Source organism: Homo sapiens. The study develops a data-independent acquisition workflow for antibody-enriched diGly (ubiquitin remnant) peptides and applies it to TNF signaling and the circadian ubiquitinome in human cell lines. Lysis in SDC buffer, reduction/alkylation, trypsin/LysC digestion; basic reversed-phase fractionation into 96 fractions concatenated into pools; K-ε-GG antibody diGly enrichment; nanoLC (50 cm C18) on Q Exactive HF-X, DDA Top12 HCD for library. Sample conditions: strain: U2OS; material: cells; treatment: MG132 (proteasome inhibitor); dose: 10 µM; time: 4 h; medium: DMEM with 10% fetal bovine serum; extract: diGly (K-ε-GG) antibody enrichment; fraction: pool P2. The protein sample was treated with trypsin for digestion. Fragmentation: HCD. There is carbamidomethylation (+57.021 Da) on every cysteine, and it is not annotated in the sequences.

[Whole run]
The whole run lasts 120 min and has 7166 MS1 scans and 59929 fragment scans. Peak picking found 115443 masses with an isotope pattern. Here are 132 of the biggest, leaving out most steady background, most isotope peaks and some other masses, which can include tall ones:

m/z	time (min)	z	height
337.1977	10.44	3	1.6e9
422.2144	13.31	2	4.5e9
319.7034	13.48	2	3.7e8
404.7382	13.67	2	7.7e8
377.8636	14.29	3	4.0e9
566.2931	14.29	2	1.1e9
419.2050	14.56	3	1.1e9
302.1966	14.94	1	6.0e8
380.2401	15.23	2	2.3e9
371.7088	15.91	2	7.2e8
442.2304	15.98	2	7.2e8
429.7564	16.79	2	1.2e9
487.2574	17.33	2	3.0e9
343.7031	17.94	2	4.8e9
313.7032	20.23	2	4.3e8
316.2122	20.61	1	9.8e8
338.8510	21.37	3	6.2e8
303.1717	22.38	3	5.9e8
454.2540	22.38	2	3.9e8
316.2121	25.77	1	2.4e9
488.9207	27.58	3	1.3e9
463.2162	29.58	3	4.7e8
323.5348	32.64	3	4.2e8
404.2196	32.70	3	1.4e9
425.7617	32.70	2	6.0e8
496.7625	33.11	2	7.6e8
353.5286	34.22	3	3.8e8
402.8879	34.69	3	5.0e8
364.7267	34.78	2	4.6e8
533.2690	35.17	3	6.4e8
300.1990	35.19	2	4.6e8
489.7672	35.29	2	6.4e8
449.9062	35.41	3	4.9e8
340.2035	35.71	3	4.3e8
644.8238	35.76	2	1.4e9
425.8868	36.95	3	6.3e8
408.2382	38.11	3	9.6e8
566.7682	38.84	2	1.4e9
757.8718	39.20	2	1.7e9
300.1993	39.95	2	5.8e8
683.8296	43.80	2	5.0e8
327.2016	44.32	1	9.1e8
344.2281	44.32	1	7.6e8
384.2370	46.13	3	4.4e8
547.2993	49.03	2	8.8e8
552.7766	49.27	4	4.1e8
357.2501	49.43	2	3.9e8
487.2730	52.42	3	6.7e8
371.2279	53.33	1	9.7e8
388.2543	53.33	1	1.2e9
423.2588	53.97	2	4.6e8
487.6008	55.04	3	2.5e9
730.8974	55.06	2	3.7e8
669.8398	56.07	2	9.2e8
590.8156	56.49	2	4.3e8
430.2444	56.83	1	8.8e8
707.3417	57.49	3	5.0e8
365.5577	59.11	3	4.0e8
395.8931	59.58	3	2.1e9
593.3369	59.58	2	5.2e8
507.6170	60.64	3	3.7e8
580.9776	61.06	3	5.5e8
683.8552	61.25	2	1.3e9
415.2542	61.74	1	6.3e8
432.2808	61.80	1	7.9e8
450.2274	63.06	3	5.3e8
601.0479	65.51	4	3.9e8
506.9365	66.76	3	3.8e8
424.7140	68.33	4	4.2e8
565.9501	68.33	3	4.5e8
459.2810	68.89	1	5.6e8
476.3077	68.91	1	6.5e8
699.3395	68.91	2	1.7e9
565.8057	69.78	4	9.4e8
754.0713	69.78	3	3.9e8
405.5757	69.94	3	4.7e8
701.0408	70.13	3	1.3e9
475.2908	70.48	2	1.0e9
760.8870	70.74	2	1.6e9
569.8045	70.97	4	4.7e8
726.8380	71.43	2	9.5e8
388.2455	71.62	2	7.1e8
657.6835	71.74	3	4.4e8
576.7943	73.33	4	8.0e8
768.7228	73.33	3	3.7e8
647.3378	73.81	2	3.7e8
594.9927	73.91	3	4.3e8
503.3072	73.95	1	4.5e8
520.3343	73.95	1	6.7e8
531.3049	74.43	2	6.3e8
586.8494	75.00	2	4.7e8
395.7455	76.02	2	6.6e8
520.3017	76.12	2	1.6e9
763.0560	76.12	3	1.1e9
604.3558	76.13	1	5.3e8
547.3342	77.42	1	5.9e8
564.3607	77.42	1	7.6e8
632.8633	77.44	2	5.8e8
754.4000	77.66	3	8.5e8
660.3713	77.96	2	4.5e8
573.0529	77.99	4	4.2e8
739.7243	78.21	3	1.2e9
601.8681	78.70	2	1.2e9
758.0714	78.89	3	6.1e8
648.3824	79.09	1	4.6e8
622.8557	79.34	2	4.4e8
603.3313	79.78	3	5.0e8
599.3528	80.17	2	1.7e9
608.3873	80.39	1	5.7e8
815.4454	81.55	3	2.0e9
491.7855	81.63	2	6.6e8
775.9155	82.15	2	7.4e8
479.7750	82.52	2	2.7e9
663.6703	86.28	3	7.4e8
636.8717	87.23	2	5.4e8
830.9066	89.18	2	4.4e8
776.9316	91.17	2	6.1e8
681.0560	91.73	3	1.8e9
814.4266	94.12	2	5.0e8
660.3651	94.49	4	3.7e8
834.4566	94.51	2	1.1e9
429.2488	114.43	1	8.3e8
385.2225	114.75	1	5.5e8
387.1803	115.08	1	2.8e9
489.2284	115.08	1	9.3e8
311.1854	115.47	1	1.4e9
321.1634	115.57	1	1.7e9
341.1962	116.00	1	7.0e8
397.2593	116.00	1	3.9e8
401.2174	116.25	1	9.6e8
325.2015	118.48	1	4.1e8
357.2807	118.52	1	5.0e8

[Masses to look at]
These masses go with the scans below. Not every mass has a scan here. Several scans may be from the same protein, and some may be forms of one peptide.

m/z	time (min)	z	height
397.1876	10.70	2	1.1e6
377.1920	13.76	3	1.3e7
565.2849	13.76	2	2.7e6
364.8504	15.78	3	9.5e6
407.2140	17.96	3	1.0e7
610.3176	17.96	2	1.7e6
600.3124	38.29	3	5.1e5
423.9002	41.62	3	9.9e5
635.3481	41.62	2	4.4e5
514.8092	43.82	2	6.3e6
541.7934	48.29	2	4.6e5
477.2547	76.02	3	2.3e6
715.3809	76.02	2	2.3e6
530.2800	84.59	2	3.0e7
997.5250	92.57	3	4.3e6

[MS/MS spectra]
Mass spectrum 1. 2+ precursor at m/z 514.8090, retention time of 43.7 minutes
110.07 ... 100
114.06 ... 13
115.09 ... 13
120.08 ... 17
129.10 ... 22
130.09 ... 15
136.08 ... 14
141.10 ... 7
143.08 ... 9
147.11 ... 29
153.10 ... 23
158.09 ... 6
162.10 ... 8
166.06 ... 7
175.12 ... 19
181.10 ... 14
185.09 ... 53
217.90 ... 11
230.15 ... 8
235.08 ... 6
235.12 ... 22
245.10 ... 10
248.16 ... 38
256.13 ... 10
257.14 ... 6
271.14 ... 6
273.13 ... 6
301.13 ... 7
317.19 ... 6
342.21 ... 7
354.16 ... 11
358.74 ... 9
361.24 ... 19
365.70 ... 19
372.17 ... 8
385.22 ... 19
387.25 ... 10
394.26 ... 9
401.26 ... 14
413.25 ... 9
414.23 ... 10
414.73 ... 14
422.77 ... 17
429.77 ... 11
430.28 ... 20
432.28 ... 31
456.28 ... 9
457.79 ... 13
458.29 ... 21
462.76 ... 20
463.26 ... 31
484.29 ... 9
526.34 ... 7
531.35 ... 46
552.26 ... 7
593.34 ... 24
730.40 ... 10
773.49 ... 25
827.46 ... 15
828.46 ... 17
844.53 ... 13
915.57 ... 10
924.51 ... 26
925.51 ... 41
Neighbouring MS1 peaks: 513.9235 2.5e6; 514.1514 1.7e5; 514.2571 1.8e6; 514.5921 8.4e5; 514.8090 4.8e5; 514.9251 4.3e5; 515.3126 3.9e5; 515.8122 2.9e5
Fragment matches:
114.06	b1
129.10	y1-H2O
130.09	y1-NH3
147.11	y1
185.09	b2
230.15	y2-H2O
248.16	y2
256.13	b3
361.24	y3
385.22	internal-AAK(+114.04)
387.25	y6^2
413.25	internal-AK(+114.04)V
422.77	y7^2
432.28	y4
458.29	y8^2
484.29	internal-AAK(+114.04)V
526.34	internal-K(+114.04)VAL
531.35	y5
773.49	y6
844.53	y7
915.57	y8
Sequence: (+42.01)-AAAK(+114.04)VALTK
Conf.: firm, 99%

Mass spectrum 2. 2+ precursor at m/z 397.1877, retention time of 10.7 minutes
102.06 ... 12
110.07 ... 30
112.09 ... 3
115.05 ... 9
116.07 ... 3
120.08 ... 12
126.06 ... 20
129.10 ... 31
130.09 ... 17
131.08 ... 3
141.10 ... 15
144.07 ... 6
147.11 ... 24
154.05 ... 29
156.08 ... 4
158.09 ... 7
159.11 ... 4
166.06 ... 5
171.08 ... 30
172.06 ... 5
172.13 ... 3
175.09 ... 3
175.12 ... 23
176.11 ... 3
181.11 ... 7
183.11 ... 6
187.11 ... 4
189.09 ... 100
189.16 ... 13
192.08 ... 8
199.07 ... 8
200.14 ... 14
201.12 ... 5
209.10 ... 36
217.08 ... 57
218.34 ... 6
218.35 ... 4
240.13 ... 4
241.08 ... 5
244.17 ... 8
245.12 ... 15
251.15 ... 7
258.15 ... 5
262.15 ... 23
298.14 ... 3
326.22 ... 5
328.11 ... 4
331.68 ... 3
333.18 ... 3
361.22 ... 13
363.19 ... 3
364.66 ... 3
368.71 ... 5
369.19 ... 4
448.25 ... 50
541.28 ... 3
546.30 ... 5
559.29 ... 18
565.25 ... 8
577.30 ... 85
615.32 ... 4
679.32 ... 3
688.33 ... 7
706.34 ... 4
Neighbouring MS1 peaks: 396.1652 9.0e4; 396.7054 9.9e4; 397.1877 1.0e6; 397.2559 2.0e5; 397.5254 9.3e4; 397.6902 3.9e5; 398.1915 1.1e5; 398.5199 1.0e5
Fragment matches:
102.06	imm(E)
112.09	imm(R-NH3)
158.09	y1-NH3
159.11	internal-SV-CO
175.12	y1
187.11	internal-SV
189.09	a2
199.07	b2-H2O
217.08	b2
245.12	y2-NH3
262.15	y2
328.11	b3-H2O
361.22	y3
448.25	y4
559.29	y5-H2O
577.30	y5
688.33	y6-H2O
706.34	y6
Sequence: SEESVSR
Conf.: firm, 98%

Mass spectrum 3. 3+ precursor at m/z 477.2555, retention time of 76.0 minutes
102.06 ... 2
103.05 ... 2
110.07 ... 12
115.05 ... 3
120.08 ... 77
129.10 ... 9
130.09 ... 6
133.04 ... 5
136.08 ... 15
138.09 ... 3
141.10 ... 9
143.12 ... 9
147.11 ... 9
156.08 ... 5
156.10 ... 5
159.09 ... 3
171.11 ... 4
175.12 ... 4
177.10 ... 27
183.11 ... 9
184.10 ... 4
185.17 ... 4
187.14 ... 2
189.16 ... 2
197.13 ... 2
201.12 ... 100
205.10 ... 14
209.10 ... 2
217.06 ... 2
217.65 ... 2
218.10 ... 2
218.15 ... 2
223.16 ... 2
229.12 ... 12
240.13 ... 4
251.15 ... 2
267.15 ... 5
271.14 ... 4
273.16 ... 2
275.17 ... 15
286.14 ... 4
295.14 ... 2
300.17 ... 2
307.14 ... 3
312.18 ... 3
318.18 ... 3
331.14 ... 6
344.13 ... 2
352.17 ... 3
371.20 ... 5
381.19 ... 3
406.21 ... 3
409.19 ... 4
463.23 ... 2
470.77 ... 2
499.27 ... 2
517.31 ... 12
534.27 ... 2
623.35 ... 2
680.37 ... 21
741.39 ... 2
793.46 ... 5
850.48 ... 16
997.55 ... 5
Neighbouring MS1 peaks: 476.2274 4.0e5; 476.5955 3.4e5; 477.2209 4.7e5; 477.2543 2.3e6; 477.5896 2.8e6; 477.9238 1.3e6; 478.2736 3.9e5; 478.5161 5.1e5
Fragment matches:
120.08	imm(F)
129.10	y1-H2O
130.09	y1-NH3
136.08	imm(Y)
138.09	y3^2
143.12	internal-LG-CO
147.11	y1
171.11	internal-LG
177.10	internal-GF-CO
201.12	a2
205.10	internal-GF
218.15	y2
229.12	b2
267.15	internal-FF-CO
275.17	y3
286.14	b3
295.14	internal-FF
300.17	internal-K(+114.04)G
318.18	internal-LGF
352.17	internal-GFF
371.20	internal-K(+114.04)GA
406.21	internal-YK(+114.04)
409.19	internal-GFFG
463.23	internal-YK(+114.04)G
499.27	y8^2
517.31	y4
534.27	internal-YK(+114.04)GA
680.37	y5
793.46	y6
850.48	y7
997.55	y8
Sequence: DLGFFGIYK(+114.04)GAK
Conf.: firm, 99%

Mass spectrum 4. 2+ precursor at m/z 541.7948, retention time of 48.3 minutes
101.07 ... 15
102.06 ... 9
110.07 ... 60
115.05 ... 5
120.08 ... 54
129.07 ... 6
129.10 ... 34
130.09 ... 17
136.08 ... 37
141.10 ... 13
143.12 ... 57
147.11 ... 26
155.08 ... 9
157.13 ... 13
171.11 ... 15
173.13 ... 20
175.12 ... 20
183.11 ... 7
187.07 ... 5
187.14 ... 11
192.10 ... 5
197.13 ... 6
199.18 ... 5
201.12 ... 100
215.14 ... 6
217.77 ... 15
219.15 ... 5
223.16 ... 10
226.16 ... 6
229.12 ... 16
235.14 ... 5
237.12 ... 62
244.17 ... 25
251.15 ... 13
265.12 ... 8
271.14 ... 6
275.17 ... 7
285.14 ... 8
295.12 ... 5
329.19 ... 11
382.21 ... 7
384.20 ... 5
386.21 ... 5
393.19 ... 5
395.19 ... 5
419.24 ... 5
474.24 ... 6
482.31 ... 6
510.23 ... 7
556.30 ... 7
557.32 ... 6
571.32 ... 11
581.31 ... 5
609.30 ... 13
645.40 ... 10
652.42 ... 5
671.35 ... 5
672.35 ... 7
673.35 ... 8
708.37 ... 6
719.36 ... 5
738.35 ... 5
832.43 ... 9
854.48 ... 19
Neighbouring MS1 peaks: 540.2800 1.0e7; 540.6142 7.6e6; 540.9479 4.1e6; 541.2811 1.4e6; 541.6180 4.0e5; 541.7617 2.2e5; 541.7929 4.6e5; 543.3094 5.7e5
Fragment matches:
110.07	imm(H)
129.10	y1-H2O
130.09	y1-NH3
147.11	y1
201.12	a2
229.12	b2
482.31	y4
652.42	y6
738.35	b7
854.48	y8
Sequence: DLSDGIHVVK
Conf.: tentative, 60%

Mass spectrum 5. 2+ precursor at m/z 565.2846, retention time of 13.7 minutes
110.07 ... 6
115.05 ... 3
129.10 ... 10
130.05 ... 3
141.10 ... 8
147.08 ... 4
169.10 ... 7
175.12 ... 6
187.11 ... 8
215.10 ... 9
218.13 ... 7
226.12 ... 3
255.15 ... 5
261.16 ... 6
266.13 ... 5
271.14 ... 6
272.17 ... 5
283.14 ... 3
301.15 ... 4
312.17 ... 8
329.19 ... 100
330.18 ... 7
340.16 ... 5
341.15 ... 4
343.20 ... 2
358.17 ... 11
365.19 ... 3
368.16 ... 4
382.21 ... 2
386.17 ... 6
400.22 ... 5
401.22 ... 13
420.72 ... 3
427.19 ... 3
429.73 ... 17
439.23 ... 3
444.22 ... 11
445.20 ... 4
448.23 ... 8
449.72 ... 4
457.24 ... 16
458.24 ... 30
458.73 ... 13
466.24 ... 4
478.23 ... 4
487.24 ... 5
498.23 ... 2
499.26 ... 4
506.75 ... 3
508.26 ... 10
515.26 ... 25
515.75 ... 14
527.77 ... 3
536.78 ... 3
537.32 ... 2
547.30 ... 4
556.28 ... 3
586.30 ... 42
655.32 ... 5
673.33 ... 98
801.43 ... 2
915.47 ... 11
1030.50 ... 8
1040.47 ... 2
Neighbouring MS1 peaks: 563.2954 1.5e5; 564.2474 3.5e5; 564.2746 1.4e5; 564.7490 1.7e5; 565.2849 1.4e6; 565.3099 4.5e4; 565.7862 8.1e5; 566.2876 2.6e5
Fragment matches:
175.12	y1
187.11	a2
215.10	b2
255.15	y2-NH3
272.17	y2
312.17	y3-NH3
329.19	y3
330.18	internal-K(+114.04)S
341.15	internal-ADGP
358.17	internal-DK(+114.04)
401.22	internal-K(+114.04)SA
427.19	y4-NH3
439.23	b3-H2O
444.22	y4
445.20	internal-DK(+114.04)S
449.72	y8-NH3^2
457.24	b3
458.24	y8^2
498.23	y5-NH3
506.75	y9-H2O^2
515.26	y5
515.75	y9^2
556.28	prec-H2O^2
586.30	y6
655.32	y7-H2O
673.33	y7
915.47	y8
1030.50	y9
Sequence: VDK(+114.04)SAADGPR
Conf.: firm, 99%

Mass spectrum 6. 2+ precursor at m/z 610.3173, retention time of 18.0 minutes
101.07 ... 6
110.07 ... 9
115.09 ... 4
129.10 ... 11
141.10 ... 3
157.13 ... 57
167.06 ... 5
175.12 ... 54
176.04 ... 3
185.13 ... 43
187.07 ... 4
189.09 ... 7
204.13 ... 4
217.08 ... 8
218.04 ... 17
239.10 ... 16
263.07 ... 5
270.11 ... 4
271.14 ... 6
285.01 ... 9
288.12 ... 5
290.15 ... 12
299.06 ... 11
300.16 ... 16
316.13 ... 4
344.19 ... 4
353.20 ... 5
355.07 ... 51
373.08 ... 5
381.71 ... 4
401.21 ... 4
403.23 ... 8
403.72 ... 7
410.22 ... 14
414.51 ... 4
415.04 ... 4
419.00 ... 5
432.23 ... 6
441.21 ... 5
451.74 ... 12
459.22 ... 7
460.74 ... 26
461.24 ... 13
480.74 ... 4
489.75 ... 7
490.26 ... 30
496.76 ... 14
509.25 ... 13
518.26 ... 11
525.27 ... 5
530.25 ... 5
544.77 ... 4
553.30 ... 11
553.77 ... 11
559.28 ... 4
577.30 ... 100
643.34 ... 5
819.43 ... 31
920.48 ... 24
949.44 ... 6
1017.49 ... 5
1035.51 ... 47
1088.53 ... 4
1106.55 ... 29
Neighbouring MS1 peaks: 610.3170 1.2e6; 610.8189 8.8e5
Fragment matches:
157.13	a2
175.12	y1
185.13	b2
187.07	internal-AD
189.09	internal-DT-CO
217.08	internal-DT
270.11	internal-ADT-H2O
288.12	internal-ADT
290.15	y2
300.16	b3
344.19	internal-TK(+114.04)
401.21	b4
403.23	y3
410.22	y6^2
441.21	internal-DTK(+114.04)-H2O
451.74	y7-H2O^2
459.22	internal-DTK(+114.04)
460.74	y7^2
490.26	y4
509.25	y8-H2O^2
518.26	y8^2
544.77	y9-H2O^2
553.77	y9^2
559.28	y5-H2O
577.30	y5
643.34	b5
819.43	y6
920.48	y7
1017.49	y8-H2O
1035.51	y8
1088.53	y9-H2O
1106.55	y9
Sequence: IADTK(+114.04)SSIDR
Conf.: firm, 99%

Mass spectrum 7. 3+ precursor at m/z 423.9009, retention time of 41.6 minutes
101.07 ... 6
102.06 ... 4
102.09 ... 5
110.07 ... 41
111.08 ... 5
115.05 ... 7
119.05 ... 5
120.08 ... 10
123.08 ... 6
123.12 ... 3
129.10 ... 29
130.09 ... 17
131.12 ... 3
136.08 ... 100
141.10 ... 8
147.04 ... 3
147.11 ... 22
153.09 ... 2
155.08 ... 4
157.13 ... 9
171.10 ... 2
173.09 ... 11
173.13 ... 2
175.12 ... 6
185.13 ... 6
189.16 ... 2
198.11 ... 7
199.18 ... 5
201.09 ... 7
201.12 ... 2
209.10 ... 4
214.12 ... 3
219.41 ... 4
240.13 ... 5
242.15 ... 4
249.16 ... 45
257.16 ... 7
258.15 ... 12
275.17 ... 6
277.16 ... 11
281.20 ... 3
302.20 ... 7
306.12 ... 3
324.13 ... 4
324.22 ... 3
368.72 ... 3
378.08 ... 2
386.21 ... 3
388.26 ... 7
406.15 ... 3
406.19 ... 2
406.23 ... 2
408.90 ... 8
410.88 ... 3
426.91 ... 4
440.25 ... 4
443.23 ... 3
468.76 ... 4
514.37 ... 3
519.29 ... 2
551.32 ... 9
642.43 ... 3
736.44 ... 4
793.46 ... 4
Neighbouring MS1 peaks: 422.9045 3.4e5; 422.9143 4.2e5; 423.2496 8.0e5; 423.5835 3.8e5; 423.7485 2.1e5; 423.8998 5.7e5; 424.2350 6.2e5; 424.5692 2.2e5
Fragment matches:
101.07	imm(Q)
102.06	imm(E)
129.10	y1-H2O
130.09	y1-NH3
136.08	imm(Y)
147.11	y1
157.13	internal-LA-CO
173.09	internal-AE-CO
185.13	internal-LA
201.09	internal-AE
242.15	internal-LQ
249.16	a2
257.16	y2-H2O
258.15	y2-NH3
275.17	y2
277.16	b2
388.26	y3
443.23	internal-AEK(+114.04)
519.29	internal-K(+114.04)YL
551.32	y4
793.46	y5
Sequence: YLAEK(+114.04)YLQK
Conf.: firm, 99%

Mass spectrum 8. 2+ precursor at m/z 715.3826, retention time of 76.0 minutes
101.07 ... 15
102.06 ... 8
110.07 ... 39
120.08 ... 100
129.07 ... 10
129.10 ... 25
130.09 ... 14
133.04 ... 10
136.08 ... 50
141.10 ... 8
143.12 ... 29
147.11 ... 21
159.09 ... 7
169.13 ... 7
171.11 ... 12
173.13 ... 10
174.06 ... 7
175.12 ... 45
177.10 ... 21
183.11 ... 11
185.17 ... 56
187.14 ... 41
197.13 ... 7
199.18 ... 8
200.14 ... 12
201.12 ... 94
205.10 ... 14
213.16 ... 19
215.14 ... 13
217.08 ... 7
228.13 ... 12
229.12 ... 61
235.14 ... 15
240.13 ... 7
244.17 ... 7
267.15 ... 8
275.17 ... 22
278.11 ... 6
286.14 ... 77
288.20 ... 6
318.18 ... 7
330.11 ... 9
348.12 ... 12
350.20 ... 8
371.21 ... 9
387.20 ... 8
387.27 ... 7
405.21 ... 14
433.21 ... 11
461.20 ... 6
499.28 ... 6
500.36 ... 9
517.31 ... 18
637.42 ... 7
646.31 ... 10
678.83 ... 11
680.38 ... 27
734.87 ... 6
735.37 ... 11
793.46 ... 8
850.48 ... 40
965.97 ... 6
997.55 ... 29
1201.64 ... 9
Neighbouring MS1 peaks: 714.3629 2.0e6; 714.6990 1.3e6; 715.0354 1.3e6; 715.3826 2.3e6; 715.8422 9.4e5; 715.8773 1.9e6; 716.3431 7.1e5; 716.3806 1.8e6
Same neutral mass as scan 3, at another charge and at about the same time. Shared peaks include scan 3's y1, y3, y4, y5, y6, y7, y8 and y8^2.
Fragment matches:
101.07	internal-GA-CO
120.08	imm(F)
129.07	internal-GA
129.10	y1-H2O
130.09	y1-NH3
136.08	imm(Y)
143.12	internal-LG-CO
147.11	y1
171.11	internal-LG
177.10	internal-GF-CO
200.14	y2-H2O
201.12	a2
205.10	internal-GF
229.12	b2
275.17	y3
286.14	b3
318.18	internal-LGF
371.21	internal-K(+114.04)GA
405.21	a4
433.21	b4
499.28	y8^2
517.31	y4
680.38	y5
793.46	y6
850.48	y7
997.55	y8
1201.64	y10
Sequence: DLGFFGIYK(+114.04)GAK
Conf.: good, 90%

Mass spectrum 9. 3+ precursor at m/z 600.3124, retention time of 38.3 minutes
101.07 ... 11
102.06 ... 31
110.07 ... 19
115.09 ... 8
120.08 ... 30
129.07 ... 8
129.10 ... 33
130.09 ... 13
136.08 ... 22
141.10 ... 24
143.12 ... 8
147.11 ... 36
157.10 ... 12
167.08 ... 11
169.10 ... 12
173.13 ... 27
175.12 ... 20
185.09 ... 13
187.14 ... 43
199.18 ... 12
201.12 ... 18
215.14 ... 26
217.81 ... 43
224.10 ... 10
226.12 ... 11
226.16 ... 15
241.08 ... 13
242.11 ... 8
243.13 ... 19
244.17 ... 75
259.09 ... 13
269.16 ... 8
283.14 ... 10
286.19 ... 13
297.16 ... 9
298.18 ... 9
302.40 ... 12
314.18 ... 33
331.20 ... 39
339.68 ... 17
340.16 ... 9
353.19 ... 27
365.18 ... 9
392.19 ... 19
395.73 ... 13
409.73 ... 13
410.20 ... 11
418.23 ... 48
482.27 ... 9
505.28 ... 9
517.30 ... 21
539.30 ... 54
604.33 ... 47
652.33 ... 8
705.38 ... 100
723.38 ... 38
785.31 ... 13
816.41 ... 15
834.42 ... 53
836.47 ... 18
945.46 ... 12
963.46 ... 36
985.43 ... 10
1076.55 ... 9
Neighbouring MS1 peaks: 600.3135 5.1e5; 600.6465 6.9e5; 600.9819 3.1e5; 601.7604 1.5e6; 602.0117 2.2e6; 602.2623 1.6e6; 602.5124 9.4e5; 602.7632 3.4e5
Fragment matches:
101.07	internal-AG-CO
102.06	imm(E)
129.07	internal-AG
129.10	y1-H2O
130.09	y1-NH3
141.10	internal-AP-CO
147.11	y1
157.10	y3-H2O^2
167.08	internal-PS-H2O
169.10	internal-AP
173.13	internal-SL-CO
185.09	internal-PS
201.12	internal-SL
215.14	internal-LE-CO
224.10	internal-GPS-H2O
226.12	internal-PAG
226.16	y2-H2O
241.08	internal-EE-H2O
242.11	internal-GPS
243.13	internal-LE
244.17	y2
259.09	internal-EE
286.19	a2
297.16	b2-NH3
298.18	internal-PSL
314.18	b2
331.20	y3
353.19	y7^2
409.73	b8-H2O^2
410.20	internal-PAGPS
418.23	y4
482.27	b4
517.30	y5
539.30	b5
604.33	y6
705.38	y7
723.38	b7
816.41	y8-H2O
834.42	y8
945.46	y9-H2O
963.46	y9
1076.55	y10
Sequence: K(+114.04)APAGPSLEETSVSSPK
Conf.: firm, 99%

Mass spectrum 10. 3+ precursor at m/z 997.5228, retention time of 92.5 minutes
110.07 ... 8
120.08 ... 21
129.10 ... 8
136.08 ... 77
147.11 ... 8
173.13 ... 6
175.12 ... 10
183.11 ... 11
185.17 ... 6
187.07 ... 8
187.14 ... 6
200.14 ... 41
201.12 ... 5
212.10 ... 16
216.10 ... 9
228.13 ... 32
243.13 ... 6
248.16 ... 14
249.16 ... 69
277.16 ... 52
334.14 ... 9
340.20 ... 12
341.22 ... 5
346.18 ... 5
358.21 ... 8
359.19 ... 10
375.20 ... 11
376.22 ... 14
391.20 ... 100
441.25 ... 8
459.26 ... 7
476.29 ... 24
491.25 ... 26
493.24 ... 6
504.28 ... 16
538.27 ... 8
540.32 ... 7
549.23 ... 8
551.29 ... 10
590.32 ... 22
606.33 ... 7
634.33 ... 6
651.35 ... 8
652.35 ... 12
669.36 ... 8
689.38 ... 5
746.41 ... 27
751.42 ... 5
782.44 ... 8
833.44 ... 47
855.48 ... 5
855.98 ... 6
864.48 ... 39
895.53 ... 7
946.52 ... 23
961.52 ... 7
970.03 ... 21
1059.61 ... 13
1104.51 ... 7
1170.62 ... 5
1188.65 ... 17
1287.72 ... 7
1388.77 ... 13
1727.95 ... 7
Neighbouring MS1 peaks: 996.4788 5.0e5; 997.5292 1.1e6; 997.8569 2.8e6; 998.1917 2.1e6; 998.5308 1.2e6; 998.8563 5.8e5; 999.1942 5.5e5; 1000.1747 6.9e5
Fragment matches:
120.08	imm(F)
129.10	y1-H2O
136.08	imm(Y)
147.11	y1
173.13	internal-TV-CO
183.11	internal-TV-H2O
187.07	internal-GE
200.14	internal-LN-CO
201.12	internal-TV
212.10	internal-PN
216.10	internal-SQ
228.13	internal-LN
243.13	internal-EL
248.16	y2
249.16	a2
277.16	b2
334.14	internal-FGE
340.20	internal-PK(+114.04)
341.22	internal-LNI
358.21	y3-H2O
359.19	y3-NH3
375.20	internal-NIF
376.22	y3
391.20	b3
441.25	internal-PK(+114.04)T
476.29	a4
491.25	y4
504.28	b4
540.32	internal-PK(+114.04)TV
551.29	internal-PNPK(+114.04)
590.32	y5
634.33	b5-NH3
651.35	b5
652.35	internal-PNPK(+114.04)T
669.36	internal-PK(+114.04)TVE
689.38	y6
746.41	y7
751.42	internal-PNPK(+114.04)TV
782.44	internal-PK(+114.04)TVEL
833.44	y8
855.48	y15-H2O^2
855.98	y15-H2O^2 13C
864.48	y15^2
946.52	y9
961.52	y17-NH3^2
970.03	y17^2
1059.61	y10
1170.62	y21^2
1188.65	y11
1287.72	y12
1388.77	y13
1727.95	y15
Sequence: YLNIFGESQPNPK(+114.04)TVELLSGVVDQTK
Conf.: firm, 99%

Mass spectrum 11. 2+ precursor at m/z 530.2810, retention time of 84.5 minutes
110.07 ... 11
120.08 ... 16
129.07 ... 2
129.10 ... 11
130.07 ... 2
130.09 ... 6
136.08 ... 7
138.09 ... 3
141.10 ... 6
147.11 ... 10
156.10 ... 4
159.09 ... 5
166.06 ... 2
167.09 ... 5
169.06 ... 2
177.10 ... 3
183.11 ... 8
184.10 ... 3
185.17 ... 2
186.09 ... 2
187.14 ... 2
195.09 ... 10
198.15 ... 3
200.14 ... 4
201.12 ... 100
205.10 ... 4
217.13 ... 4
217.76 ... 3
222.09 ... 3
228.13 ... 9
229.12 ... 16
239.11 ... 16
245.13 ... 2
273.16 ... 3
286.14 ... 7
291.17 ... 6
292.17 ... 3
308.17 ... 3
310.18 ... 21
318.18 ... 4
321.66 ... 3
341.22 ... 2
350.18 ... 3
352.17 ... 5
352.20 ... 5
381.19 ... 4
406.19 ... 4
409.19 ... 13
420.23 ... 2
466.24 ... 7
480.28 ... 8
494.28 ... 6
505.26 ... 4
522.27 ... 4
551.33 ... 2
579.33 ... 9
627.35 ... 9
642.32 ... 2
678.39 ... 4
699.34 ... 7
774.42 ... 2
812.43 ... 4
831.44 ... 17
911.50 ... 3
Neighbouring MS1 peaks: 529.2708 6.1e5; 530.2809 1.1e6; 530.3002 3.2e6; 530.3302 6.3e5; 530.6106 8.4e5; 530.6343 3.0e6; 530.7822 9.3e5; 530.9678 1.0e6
Compared with scan 3, this peptide measures about 370.20 Da lighter. The peaks in common include scan 3's b2, b3 and y1. Shifted by that mass: that scan's y5 to 310.18 (y2 here), y7 to 480.28 (y4 here), y8 to 627.35 (y5 here).
Fragment matches:
120.08	imm(F)
129.10	y1-H2O
130.09	y1-NH3
136.08	imm(Y)
147.11	y1
177.10	internal-GF-CO
201.12	a2
205.10	internal-GF
229.12	b2
286.14	b3
292.17	y2-H2O
310.18	y2
318.18	internal-LGF
352.17	internal-GFF
409.19	internal-GFFG
480.28	y4
627.35	y5
774.42	y6
831.44	y7
Sequence: DLGFFGIYK
Conf.: firm, 99%

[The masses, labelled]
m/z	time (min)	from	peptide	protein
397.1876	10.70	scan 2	SEESVSR	CKAP4
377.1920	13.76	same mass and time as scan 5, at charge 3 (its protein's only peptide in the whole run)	VDK(+114.04)SAADGPR	FARSA (rests on one peptide)
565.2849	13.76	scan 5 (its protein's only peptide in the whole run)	VDK(+114.04)SAADGPR	FARSA (rests on one peptide)
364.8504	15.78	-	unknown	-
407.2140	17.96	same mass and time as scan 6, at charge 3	IADTK(+114.04)SSIDR	DAAM2
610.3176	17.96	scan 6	IADTK(+114.04)SSIDR	DAAM2
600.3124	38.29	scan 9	K(+114.04)APAGPSLEETSVSSPK	HEATR6
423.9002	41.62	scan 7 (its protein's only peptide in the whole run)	YLAEK(+114.04)YLQK	RAB23 (rests on one peptide)
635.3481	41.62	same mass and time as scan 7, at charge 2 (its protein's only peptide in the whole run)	YLAEK(+114.04)YLQK	RAB23 (rests on one peptide)
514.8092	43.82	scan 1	(+42.01)-AAAK(+114.04)VALTK	SLC25A13
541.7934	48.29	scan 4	DLSDGIHVVK (uncertain)	CKAP4, if the peptide is right
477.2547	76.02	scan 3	DLGFFGIYK(+114.04)GAK	SLC25A13
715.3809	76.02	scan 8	DLGFFGIYK(+114.04)GAK	SLC25A13
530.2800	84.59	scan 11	DLGFFGIYK	SLC25A13
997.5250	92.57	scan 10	YLNIFGESQPNPK(+114.04)TVELLSGVVDQTK	SLC25A13

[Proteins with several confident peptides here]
- Scans 1, 3, 8, 10 and 11: 4 peptides of Electrogenic aspartate/glutamate antiporter SLC25A13, mitochondrial (SLC25A13, Q9UJS0). These scans cover residues 2-10, 44-69 and 476-487 of its 675 residues.